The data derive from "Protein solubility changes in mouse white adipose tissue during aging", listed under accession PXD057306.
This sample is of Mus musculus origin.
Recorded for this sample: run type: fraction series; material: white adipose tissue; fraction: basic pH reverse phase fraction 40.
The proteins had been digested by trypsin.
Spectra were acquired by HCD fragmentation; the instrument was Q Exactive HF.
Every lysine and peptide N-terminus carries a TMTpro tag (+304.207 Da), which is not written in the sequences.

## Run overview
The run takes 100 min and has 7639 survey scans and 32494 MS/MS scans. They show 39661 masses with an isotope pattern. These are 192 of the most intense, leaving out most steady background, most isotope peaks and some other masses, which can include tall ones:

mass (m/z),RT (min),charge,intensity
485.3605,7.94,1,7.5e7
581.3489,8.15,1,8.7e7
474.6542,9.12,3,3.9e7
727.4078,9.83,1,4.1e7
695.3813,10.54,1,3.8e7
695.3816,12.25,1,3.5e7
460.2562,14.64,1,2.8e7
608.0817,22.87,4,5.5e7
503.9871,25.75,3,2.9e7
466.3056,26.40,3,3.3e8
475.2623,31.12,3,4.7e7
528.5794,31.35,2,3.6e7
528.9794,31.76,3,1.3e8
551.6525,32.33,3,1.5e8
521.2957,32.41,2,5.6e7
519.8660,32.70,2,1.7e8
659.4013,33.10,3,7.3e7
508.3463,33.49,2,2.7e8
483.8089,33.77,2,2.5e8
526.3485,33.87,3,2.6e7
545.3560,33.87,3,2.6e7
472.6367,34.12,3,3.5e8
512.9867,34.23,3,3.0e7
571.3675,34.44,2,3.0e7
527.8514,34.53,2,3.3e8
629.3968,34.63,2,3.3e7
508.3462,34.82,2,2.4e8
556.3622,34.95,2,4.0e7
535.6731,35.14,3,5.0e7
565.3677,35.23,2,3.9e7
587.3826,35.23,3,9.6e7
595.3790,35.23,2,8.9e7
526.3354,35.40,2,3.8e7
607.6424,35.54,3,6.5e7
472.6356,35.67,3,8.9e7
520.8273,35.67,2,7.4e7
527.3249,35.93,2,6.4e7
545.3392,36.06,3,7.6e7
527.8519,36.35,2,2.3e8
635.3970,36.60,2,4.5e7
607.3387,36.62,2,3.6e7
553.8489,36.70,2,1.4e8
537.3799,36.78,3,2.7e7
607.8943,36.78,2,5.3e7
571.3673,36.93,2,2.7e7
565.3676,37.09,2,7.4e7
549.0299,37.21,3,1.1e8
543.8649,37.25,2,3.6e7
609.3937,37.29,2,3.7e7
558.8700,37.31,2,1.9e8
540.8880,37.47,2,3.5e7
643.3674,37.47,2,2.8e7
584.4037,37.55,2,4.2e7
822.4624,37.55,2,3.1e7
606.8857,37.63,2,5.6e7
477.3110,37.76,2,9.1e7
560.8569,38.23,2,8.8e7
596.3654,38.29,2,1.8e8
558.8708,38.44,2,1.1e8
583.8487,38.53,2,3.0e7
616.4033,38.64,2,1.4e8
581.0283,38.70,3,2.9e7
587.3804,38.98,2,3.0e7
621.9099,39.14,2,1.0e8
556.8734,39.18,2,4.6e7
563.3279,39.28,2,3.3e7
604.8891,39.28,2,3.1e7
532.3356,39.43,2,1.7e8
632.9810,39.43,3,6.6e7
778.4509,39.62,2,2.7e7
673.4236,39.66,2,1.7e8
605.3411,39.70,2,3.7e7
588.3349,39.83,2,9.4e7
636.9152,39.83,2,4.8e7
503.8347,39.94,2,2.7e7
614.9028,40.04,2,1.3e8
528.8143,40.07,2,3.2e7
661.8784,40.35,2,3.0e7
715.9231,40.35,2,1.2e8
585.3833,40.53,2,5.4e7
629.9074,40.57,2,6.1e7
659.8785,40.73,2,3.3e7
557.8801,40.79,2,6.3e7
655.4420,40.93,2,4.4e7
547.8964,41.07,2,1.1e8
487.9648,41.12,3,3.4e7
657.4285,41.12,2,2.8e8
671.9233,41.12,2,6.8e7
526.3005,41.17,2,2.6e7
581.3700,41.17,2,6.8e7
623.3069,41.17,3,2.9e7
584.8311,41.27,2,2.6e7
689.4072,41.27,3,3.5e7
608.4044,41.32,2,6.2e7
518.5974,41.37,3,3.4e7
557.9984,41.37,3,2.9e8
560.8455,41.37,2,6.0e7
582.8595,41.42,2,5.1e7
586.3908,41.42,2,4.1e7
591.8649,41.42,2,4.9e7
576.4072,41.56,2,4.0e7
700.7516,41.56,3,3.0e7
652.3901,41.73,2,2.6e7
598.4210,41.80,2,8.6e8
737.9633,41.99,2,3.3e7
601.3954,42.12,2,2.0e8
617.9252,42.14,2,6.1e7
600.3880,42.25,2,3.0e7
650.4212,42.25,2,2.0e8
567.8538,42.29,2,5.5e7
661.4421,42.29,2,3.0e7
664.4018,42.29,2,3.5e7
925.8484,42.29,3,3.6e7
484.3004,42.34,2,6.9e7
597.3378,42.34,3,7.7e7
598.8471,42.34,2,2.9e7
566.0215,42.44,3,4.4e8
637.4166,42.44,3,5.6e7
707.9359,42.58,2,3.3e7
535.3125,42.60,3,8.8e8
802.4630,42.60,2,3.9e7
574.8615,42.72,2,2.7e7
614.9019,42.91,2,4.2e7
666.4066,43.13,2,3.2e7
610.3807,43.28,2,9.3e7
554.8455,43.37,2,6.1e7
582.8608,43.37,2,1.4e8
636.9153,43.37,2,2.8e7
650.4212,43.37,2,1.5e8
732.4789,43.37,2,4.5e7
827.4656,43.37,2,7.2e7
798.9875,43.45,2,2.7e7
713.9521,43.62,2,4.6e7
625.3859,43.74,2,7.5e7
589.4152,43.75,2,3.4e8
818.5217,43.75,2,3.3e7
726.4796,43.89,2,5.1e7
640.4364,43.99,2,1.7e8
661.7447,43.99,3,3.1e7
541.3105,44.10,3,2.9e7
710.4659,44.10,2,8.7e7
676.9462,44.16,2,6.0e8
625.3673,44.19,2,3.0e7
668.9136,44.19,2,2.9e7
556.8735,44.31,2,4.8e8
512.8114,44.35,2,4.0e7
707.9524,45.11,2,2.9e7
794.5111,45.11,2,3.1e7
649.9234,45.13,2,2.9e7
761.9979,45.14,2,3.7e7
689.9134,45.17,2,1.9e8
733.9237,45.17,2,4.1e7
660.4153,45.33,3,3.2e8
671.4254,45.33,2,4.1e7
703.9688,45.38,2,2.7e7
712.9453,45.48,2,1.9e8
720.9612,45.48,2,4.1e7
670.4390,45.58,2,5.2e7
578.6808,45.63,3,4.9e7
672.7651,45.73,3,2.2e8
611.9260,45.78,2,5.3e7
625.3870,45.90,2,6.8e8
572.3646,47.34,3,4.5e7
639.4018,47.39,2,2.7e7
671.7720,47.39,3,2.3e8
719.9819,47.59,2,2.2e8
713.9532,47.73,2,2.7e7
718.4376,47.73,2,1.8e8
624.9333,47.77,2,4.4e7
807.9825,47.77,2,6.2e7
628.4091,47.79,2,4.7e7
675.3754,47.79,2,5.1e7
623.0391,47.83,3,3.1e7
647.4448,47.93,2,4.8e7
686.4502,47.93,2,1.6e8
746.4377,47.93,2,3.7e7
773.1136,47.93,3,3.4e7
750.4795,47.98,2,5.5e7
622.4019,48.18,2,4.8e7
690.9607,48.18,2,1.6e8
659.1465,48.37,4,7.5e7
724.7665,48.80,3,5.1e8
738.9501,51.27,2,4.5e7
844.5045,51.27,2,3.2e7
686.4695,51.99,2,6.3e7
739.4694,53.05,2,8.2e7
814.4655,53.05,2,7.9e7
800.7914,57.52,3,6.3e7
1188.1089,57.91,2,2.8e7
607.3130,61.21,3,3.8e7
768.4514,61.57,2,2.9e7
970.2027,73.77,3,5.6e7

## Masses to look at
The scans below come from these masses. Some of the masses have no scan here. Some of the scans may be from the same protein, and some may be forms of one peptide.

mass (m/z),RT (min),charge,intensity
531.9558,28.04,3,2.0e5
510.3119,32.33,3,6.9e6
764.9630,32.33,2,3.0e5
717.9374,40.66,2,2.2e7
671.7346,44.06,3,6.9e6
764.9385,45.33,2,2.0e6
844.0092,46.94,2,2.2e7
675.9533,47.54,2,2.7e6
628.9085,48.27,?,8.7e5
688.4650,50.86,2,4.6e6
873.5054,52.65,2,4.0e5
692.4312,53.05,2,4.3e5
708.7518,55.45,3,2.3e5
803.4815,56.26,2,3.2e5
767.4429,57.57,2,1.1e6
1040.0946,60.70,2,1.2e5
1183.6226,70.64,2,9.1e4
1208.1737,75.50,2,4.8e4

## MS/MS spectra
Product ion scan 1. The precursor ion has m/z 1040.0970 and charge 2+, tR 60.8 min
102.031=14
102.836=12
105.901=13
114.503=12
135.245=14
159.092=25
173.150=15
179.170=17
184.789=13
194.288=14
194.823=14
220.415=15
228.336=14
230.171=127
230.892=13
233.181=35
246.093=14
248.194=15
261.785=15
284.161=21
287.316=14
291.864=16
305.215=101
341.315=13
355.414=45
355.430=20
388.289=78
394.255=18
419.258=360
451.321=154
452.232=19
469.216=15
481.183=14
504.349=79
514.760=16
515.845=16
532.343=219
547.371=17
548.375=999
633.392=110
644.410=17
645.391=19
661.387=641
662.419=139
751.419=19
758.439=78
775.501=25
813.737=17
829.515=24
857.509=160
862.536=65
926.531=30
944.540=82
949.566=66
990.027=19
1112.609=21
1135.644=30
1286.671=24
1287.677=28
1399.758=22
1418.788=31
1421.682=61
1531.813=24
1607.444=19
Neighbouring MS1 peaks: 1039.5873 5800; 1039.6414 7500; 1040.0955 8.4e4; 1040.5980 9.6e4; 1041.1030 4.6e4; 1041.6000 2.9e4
Top candidate: NLEPVSWSSLNPK (confidence 99%)
Source protein: Ephrin-B1 (Efnb1, P52795)
Explained peaks: 451.321 y1; 548.375 y2; 662.419 y3; 775.501 y4; 862.536 y5; 949.566 y6; 1135.644 y7; 1418.788 y10; 419.258 b1; 532.343 b2; 661.387 b3; 758.439 b4; 857.509 b5; 944.540 b6; 1531.813 b11; 644.410 y3-H2O; 645.391 y3-NH3; 926.531 b6-H2O; 1112.609 b7-H2O; 1286.671 b9-H2O; 1399.758 b10-H2O; 504.349 a2; 633.392 a3; 829.515 a5; 284.161 int PVS; 159.092 Imm-W; 305.215 cleaved tag; 1287.677 b9-H2O M+1

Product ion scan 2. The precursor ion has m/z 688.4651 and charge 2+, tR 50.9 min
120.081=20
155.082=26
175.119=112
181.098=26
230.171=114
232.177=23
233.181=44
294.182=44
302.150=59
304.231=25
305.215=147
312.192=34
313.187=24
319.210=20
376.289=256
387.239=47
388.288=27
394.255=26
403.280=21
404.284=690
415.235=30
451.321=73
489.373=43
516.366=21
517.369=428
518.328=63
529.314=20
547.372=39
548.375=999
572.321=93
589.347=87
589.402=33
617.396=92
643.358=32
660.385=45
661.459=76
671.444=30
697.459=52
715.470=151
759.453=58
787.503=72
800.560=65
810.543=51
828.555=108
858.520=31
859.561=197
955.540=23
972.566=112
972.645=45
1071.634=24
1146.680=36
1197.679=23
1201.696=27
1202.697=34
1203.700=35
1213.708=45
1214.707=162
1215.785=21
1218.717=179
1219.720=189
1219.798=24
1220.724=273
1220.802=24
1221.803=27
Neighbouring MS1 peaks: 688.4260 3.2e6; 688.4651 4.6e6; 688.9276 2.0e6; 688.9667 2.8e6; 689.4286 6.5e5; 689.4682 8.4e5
Top candidate: VLPTIPK (confidence 95%)
Source protein: Coatomer subunit beta' (Copb2, O55029)
Explained peaks: 451.321 y1; 548.375 y2; 661.459 y3; 859.561 y5; 972.645 y6; 404.284 b1; 517.369 b2; 715.470 b4; 828.555 b5; 697.459 b4-H2O; 810.543 b5-H2O; 376.289 a1; 489.373 a2; 800.560 a5; 294.182 int LPT-H2O; 312.192 int LPT; 305.215 cleaved tag

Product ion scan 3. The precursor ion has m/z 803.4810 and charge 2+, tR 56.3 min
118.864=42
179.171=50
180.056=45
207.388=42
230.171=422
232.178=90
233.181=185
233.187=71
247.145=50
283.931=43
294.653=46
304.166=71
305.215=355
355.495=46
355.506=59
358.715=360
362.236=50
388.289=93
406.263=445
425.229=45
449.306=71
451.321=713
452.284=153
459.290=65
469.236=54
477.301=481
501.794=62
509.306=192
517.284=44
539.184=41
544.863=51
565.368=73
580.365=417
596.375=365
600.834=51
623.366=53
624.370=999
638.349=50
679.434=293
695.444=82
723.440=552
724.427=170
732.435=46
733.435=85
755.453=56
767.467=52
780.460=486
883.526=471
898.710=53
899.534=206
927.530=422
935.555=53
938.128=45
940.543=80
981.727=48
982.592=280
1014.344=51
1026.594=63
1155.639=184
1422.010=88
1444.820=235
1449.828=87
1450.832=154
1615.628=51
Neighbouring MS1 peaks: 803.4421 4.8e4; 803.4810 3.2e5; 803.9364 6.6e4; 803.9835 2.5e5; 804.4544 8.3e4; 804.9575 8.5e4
Top candidate: TAFVGFVEK (confidence 99%)
Source protein: Transcription factor COE1 (Ebf1, Q07802)
Explained peaks: 451.321 y1; 580.365 y2; 679.434 y3; 883.526 y5; 982.592 y6; 406.263 b1; 477.301 b2; 624.370 b3; 723.440 b4; 780.460 b5; 927.530 b6; 1026.594 b7; 1155.639 b8; 459.290 b2-H2O; 449.306 a2; 596.375 a3; 695.444 a4; 899.534 a6; 247.145 int FV; 304.166 int FVG; 305.215 cleaved tag

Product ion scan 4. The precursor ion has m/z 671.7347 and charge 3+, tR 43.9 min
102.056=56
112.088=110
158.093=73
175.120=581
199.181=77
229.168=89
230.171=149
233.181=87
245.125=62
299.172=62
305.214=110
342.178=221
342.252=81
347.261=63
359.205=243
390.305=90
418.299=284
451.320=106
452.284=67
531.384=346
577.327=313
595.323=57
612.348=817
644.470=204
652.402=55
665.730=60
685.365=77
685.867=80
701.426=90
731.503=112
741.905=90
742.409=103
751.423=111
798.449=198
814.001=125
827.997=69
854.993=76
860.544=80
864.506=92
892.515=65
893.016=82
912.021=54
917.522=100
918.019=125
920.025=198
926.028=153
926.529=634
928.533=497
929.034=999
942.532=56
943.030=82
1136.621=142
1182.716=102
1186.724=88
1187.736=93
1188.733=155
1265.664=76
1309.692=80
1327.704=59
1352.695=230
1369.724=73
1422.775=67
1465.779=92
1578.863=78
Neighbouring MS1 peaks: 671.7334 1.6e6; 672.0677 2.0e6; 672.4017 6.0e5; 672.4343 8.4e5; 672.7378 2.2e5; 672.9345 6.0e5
Top candidate: LLISEGNTLRPGVPSR (confidence 99%)
Source protein: Immunoglobulin kappa variable 17-121 (Igkv17-121, A0A0G2JFA8)
Explained peaks: 175.120 y1; 359.205 y3; 612.348 y6; 577.327 y11++; 1369.724 y13; 685.365 y13++; 741.905 y14++; 798.449 y15++; 418.299 b1; 531.384 b2; 644.470 b3; 731.503 b4; 860.544 b5; 701.426 b10++; 827.997 b13++; 158.093 y1-NH3; 245.125 y2-NH3; 342.178 y3-NH3; 595.323 y6-NH3; 751.423 y7-NH3; 864.506 y8-NH3; 1136.621 y11-NH3; 1265.664 y12-NH3; 1352.695 y13-NH3; 1465.779 y14-NH3; 1578.863 y15-NH3; 390.305 a1; 665.730 prec-H2O+++; 102.056 Imm-E; 112.088 Imm-R-NH3; 305.214 cleaved tag; 685.867 y13++ M+1; 742.409 y14++ M+1

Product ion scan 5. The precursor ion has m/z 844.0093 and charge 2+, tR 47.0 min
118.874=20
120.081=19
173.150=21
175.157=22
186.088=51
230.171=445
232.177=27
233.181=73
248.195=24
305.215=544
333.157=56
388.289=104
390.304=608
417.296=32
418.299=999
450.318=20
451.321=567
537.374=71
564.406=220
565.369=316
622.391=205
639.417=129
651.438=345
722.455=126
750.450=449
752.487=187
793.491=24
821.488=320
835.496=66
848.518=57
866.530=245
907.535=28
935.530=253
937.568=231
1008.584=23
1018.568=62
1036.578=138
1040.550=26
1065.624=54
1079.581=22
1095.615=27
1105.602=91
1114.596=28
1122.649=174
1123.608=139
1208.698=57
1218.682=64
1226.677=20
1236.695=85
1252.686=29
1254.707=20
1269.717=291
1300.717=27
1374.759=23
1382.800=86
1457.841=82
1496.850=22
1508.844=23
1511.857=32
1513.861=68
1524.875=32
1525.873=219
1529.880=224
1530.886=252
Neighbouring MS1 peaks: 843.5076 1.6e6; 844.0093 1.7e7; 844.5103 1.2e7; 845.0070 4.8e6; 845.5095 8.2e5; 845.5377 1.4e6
Top candidate: IFGQANTSLK (confidence 99%)
Source protein: Long-chain-fatty-acid--CoA ligase 1 (Acsl1, P41216)
Explained peaks: 451.321 y1; 564.406 y2; 651.438 y3; 752.487 y4; 866.530 y5; 937.568 y6; 1065.624 y7; 1122.649 y8; 1269.717 y9; 418.299 b1; 565.369 b2; 622.391 b3; 750.450 b4; 821.488 b5; 935.530 b6; 1036.578 b7; 1123.608 b8; 1236.695 b9; 848.518 y5-H2O; 1252.686 y9-NH3; 1018.568 b7-H2O; 1105.602 b8-H2O; 1218.682 b9-H2O; 390.304 a1; 537.374 a2; 722.455 a4; 793.491 a5; 907.535 a6; 1008.584 a7; 1095.615 a8; 1208.698 a9; 835.496 prec-NH3++; 186.088 int GQ; 333.157 int FGQ; 120.081 Imm-F; 305.215 cleaved tag

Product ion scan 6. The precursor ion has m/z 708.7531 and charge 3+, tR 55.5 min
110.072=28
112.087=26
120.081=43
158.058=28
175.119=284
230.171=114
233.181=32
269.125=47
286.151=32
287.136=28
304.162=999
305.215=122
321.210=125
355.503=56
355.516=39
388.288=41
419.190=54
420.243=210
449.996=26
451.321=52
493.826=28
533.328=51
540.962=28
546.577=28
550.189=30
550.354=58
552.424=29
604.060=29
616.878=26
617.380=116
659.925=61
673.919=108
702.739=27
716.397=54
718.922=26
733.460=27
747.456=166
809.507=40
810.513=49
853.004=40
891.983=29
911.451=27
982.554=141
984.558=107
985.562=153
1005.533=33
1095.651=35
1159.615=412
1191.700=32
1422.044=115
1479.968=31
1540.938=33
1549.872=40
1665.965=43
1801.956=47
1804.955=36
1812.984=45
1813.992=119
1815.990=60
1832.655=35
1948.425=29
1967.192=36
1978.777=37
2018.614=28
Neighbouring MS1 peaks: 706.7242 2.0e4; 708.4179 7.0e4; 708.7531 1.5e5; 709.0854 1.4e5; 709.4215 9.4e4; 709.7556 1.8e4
Top candidate: DLKPGNIFLVDER (confidence 99%)
Source protein: Interferon-induced, double-stranded RNA-activated protein kinase (Eif2ak2, Q03963)
Explained peaks: 175.119 y1; 304.162 y2; 419.190 y3; 1005.533 y8; 1159.615 y10; 853.004 y12++; 420.243 b1; 533.328 b2; 617.380 b6++; 673.919 b7++; 747.456 b8++; 286.151 y2-H2O; 287.136 y2-NH3; 269.125 int PGN; 112.087 Imm-R-NH3; 120.081 Imm-F; 305.215 cleaved tag

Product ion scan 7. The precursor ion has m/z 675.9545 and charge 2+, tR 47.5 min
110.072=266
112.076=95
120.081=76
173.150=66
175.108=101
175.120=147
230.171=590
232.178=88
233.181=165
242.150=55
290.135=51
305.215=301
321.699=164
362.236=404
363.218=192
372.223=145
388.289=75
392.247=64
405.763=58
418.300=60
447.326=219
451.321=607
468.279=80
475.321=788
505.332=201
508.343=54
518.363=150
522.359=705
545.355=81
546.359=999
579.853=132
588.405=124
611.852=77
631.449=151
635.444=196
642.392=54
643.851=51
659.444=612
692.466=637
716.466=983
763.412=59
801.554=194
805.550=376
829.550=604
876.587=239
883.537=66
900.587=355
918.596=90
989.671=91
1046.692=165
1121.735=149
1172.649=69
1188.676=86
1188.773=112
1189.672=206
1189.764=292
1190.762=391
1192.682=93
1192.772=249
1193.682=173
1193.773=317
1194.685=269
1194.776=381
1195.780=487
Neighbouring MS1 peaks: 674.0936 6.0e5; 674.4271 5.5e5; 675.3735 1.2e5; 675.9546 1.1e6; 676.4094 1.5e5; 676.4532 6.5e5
Top candidate: GLALGIAK (confidence 99%)
Source protein: Glutathione synthetase (Gss, P51855)
Explained peaks: 451.321 y1; 522.359 y2; 635.444 y3; 692.466 y4; 805.550 y5; 876.587 y6; 989.671 y7; 362.236 b1; 475.321 b2; 546.359 b3; 659.444 b4; 716.466 b5; 829.550 b6; 900.587 b7; 505.332 y2-NH3; 447.326 a2; 518.363 a3; 631.449 a4; 801.554 a6; 242.150 int ALG; 305.215 cleaved tag

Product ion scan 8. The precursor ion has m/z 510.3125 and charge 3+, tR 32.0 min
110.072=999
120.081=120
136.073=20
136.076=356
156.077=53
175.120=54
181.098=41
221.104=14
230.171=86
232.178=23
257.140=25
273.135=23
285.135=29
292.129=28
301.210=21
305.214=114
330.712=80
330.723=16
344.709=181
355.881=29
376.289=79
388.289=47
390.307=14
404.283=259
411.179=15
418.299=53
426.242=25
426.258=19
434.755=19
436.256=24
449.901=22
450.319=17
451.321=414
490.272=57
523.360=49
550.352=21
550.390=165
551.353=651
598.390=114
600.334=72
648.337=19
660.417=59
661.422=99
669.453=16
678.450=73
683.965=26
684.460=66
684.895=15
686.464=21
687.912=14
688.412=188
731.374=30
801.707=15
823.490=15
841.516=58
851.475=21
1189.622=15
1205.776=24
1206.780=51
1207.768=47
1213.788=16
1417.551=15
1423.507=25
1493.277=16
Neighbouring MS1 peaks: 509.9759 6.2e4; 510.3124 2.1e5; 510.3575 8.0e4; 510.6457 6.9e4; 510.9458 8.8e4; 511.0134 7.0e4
Top candidate: VFHYQVK (confidence 99%)
Source protein: Lipoprotein lipase (Lpl, P11152)
Explained peaks: 451.321 y1; 550.390 y2; 678.450 y3; 841.516 y4; 404.283 b1; 551.353 b2; 688.412 b3; 344.709 b3++; 851.475 b4; 426.242 b4++; 490.272 b5++; 661.422 y3-NH3; 376.289 a1; 523.360 a2; 660.417 a3; 257.140 int FH-CO; 285.135 int FH; 292.129 int YQ; 110.072 Imm-H; 120.081 Imm-F; 136.076 Imm-Y; 305.214 cleaved tag

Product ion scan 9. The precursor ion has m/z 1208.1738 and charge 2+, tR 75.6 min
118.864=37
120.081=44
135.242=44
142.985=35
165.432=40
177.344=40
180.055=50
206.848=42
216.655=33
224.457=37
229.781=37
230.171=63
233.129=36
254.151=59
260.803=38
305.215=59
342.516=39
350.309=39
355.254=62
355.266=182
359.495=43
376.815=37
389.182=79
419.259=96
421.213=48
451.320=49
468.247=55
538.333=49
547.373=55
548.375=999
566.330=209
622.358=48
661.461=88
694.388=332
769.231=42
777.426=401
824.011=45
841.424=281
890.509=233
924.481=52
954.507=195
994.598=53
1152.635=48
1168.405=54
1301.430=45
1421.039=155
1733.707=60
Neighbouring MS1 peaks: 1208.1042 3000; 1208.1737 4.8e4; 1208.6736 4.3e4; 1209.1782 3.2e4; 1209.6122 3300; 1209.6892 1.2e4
Top candidate: NFQM(ox)IPGVVDGEFLPK (confidence 99%)
Source protein: Carboxylic ester hydrolase (Ces2g, E9PV38)
Explained peaks: 451.320 y1; 548.375 y2; 661.461 y3; 994.598 y6; 419.259 b1; 566.330 b2; 694.388 b3; 841.424 b4; 954.507 b5; 777.426 b4-CH4SO; 890.509 b5-CH4SO; 538.333 a2; 254.151 int PGV; 468.247 int PGVVD; 120.081 Imm-F; 305.215 cleaved tag

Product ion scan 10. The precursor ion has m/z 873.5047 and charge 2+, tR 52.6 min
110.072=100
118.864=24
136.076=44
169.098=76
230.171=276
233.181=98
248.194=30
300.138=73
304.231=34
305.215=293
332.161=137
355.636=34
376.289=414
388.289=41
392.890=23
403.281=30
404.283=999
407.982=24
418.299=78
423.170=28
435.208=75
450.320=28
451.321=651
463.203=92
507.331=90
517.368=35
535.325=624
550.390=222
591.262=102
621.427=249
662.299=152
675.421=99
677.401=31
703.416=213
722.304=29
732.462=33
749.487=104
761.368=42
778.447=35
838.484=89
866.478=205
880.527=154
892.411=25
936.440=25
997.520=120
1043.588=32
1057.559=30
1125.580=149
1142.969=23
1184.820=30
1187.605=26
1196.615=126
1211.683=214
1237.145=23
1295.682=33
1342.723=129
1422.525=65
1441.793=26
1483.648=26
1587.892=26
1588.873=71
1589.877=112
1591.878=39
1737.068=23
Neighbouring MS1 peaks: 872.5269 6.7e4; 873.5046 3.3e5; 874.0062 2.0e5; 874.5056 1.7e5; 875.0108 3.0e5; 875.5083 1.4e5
Top candidate: VMPAYMQAVK (confidence 99%)
Source protein: Importin-4 (Ipo4, Q8VI75)
Explained peaks: 451.321 y1; 550.390 y2; 621.427 y3; 749.487 y4; 880.527 y5; 1043.588 y6; 1211.683 y8; 1342.723 y9; 404.283 b1; 535.325 b2; 703.416 b4; 866.478 b5; 997.520 b6; 1125.580 b7; 1196.615 b8; 1295.682 b9; 732.462 y4-NH3; 376.289 a1; 507.331 a2; 675.421 a4; 838.484 a5; 169.098 int PA; 300.138 int MPA; 332.161 int PAY; 423.170 int YMQ; 463.203 int MPAY; 591.262 int PAYMQ; 662.299 int PAYMQA; 136.076 Imm-Y; 305.215 cleaved tag

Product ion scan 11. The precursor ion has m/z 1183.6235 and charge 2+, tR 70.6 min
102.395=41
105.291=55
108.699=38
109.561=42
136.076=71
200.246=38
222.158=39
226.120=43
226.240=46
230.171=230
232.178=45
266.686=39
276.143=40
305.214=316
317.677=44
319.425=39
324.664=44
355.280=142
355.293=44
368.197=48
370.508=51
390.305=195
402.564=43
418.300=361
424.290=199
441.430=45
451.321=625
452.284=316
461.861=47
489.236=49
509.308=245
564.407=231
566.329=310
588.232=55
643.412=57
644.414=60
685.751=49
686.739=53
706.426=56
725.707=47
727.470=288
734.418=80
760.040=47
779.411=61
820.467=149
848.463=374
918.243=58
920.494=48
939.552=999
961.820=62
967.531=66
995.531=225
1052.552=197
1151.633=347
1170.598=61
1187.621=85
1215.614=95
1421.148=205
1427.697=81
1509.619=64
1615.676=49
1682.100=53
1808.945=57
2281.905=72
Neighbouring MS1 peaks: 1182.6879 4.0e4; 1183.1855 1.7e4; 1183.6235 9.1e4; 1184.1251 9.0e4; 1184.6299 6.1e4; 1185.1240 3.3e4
Top candidate: FGGPANFGYPDPDYLK (confidence 99%)
Source protein: E3 ubiquitin-protein ligase DTX3L (Dtx3l, Q3UIR3)
Explained peaks: 451.321 y1; 564.407 y2; 727.470 y3; 939.552 y5; 1151.633 y7; 452.284 b1; 509.308 b2; 566.329 b3; 734.418 b5; 848.463 b6; 995.531 b7; 1052.552 b8; 1215.614 b9; 1427.697 b11; 424.290 a1; 706.426 a5; 820.467 a6; 967.531 a7; 1187.621 a9; 226.120 int GPA; 489.236 int PDYL; 588.232 int PDPDY; 136.076 Imm-Y; 305.214 cleaved tag

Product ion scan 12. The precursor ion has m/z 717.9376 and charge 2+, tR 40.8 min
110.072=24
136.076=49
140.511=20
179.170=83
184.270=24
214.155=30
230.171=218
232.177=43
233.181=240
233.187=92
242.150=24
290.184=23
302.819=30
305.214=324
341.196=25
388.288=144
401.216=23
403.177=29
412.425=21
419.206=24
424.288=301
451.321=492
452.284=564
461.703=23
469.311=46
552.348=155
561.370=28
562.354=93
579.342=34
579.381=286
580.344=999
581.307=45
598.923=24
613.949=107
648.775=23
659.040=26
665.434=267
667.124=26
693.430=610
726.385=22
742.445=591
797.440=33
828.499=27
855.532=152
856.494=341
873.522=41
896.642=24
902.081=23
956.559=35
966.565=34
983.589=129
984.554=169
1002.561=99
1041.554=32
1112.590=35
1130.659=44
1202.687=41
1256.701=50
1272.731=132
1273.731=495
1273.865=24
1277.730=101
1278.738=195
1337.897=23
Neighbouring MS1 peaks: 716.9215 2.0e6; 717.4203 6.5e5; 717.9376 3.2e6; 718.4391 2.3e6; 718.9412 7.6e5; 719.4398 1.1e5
Top candidate: FQSGLFK (confidence 60%)
Source protein: Protein phosphatase 1 regulatory subunit 12B (Ppp1r12b, Q8BG95), if the peptide is right
Explained peaks: 451.321 y1; 855.532 y5; 983.589 y6; 452.284 b1; 580.344 b2; 984.554 b6; 966.565 y6-NH3; 424.288 a1; 552.348 a2; 956.559 a6; 305.214 cleaved tag

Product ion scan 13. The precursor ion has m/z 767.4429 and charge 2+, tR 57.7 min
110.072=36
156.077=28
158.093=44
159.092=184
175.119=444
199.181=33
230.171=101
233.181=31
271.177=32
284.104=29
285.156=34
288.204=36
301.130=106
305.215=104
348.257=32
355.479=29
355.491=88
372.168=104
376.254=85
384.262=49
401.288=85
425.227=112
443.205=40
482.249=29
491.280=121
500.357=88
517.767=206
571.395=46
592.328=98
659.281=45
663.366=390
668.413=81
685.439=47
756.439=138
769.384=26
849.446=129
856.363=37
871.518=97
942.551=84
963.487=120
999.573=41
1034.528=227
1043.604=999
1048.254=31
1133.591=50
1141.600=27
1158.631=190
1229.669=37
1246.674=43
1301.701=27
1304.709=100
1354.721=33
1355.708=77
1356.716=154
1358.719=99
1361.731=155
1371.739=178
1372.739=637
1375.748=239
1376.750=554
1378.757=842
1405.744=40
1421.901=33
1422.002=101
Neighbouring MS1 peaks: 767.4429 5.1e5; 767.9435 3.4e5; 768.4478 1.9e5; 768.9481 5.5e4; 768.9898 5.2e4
Top candidate: ADTAWNAVLLR (confidence 99%)
Source protein: UDP-glucose 4-epimerase (Gale, Q8R059)
Explained peaks: 175.119 y1; 288.204 y2; 401.288 y3; 500.357 y4; 571.395 y5; 685.439 y6; 871.518 y7; 942.551 y8; 1043.604 y9; 1158.631 y10; 376.254 b1; 491.280 b2; 592.328 b3; 663.366 b4; 849.446 b5; 963.487 b6; 1034.528 b7; 1133.591 b8; 1246.674 b9; 158.093 y1-NH3; 271.177 y2-NH3; 384.262 y3-NH3; 668.413 y6-NH3; 1141.600 y10-NH3; 348.257 a1; 285.156 int NAV; 301.130 int WN; 372.168 int AWN; 443.205 int AWNA; 159.092 Imm-W; 305.215 cleaved tag

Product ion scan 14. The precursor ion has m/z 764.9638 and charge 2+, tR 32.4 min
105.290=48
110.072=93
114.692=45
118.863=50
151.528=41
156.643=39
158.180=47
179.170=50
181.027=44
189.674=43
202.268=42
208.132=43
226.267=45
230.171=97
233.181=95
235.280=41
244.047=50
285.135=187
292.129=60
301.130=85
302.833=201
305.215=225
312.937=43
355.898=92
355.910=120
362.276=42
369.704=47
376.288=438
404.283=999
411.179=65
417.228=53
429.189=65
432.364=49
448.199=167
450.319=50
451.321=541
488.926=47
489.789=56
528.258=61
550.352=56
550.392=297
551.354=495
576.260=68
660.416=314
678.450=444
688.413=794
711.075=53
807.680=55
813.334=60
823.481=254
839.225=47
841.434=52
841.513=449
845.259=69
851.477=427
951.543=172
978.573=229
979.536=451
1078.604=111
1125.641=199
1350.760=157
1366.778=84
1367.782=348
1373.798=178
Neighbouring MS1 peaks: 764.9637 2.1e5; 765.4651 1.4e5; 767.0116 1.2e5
The same neutral mass as scan 8, in a different charge state and at about the same time. Shared peaks include that scan's b1, b2, b3, b4, y1, y2, y3 and y4.
Top candidate: VFHYQVK (confidence 99%)
Source protein: Lipoprotein lipase (Lpl, P11152)
Explained peaks: 451.321 y1; 550.392 y2; 678.450 y3; 841.513 y4; 978.573 y5; 489.789 y5++; 1125.641 y6; 404.283 b1; 551.354 b2; 688.413 b3; 851.477 b4; 979.536 b5; 1078.604 b6; 376.288 a1; 660.416 a3; 823.481 a4; 951.543 a5; 285.135 int FH; 292.129 int YQ; 301.130 int HY; 429.189 int HYQ; 448.199 int FHY; 528.258 int HYQV; 576.260 int FHYQ; 110.072 Imm-H; 305.215 cleaved tag

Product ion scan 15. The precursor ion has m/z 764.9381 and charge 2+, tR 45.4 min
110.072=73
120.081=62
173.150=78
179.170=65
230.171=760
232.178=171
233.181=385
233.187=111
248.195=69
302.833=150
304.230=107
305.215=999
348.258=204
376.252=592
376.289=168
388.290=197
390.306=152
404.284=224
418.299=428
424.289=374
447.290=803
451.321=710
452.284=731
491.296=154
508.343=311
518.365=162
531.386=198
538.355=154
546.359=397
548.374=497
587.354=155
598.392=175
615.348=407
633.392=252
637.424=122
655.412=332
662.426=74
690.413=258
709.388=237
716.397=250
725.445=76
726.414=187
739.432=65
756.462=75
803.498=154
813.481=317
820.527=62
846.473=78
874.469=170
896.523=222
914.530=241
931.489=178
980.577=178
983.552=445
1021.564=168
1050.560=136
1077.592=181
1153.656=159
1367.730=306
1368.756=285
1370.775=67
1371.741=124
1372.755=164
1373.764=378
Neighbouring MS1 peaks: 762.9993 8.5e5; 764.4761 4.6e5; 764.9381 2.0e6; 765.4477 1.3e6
Top candidate: FYTGTGFK (confidence 99%)
Source protein: V-type proton ATPase 116 kDa subunit a 1 (Atp6v0a1, Q9Z1G4)
Explained peaks: 451.321 y1; 598.392 y2; 655.412 y3; 756.462 y4; 813.481 y5; 914.530 y6; 1077.592 y7; 452.284 b1; 615.348 b2; 716.397 b3; 874.469 b5; 931.489 b6; 739.432 y4-NH3; 896.523 y6-H2O; 424.289 a1; 587.354 a2; 846.473 a5; 120.081 Imm-F; 305.215 cleaved tag

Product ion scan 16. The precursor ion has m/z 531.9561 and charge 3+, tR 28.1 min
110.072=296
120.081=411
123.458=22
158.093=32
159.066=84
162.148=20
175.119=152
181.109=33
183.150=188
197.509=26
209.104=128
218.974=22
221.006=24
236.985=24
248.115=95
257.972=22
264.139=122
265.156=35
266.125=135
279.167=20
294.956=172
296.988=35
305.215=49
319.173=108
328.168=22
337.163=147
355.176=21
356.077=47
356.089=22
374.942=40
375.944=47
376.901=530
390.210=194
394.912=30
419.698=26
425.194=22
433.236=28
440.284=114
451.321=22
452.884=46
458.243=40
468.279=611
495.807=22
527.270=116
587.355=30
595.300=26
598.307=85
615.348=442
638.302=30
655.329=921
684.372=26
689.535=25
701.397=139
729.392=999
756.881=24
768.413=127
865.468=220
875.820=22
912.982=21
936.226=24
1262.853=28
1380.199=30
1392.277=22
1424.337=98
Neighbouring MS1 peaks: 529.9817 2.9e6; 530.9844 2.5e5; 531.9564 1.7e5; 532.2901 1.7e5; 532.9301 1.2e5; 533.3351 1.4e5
Top candidate: YFNPIGAHASGR (confidence 99%)
Source protein: UDP-glucose 4-epimerase (Gale, Q8R059)
Explained peaks: 175.119 y1; 319.173 y3; 390.210 y4; 527.270 y5; 264.139 y5++; 598.307 y6; 655.329 y7; 328.168 y7++; 768.413 y8; 865.468 y9; 433.236 y9++; 468.279 b1; 615.348 b2; 729.392 b3; 158.093 y1-NH3; 638.302 y7-NH3; 440.284 a1; 587.355 a2; 701.397 a3; 181.109 int AH-CO; 209.104 int AH; 266.125 int GAH; 337.163 int GAHA; 110.072 Imm-H; 120.081 Imm-F; 305.215 cleaved tag

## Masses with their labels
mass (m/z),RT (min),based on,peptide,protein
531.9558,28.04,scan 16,YFNPIGAHASGR,Gale
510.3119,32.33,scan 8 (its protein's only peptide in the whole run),VFHYQVK,Lpl (rests on one peptide)
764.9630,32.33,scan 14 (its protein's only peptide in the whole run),VFHYQVK,Lpl (rests on one peptide)
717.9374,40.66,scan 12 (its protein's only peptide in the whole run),FQSGLFK (uncertain),"Ppp1r12b, if the peptide is right (rests on one peptide)"
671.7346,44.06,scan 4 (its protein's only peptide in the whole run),LLISEGNTLRPGVPSR,Igkv17-121 (rests on one peptide)
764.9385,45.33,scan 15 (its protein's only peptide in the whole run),FYTGTGFK,Atp6v0a1 (rests on one peptide)
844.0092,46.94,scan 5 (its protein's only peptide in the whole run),IFGQANTSLK,Acsl1 (rests on one peptide)
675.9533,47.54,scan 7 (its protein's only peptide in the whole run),GLALGIAK,Gss (rests on one peptide)
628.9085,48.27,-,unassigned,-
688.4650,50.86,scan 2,VLPTIPK,Copb2
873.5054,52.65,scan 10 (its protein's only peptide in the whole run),VMPAYMQAVK,Ipo4 (rests on one peptide)
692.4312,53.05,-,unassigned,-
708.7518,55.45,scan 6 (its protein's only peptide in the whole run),DLKPGNIFLVDER,Eif2ak2 (rests on one peptide)
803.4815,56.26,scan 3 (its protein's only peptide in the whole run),TAFVGFVEK,Ebf1 (rests on one peptide)
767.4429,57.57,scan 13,ADTAWNAVLLR,Gale
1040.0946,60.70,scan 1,NLEPVSWSSLNPK,Efnb1
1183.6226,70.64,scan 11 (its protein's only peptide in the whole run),FGGPANFGYPDPDYLK,Dtx3l (rests on one peptide)
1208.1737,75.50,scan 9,NFQM(ox)IPGVVDGEFLPK,Ces2g

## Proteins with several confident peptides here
- Scans 13 and 16: 2 peptides of UDP-glucose 4-epimerase (Gale, Q8R059). These scans cover residues 173-195 of its 347 residues.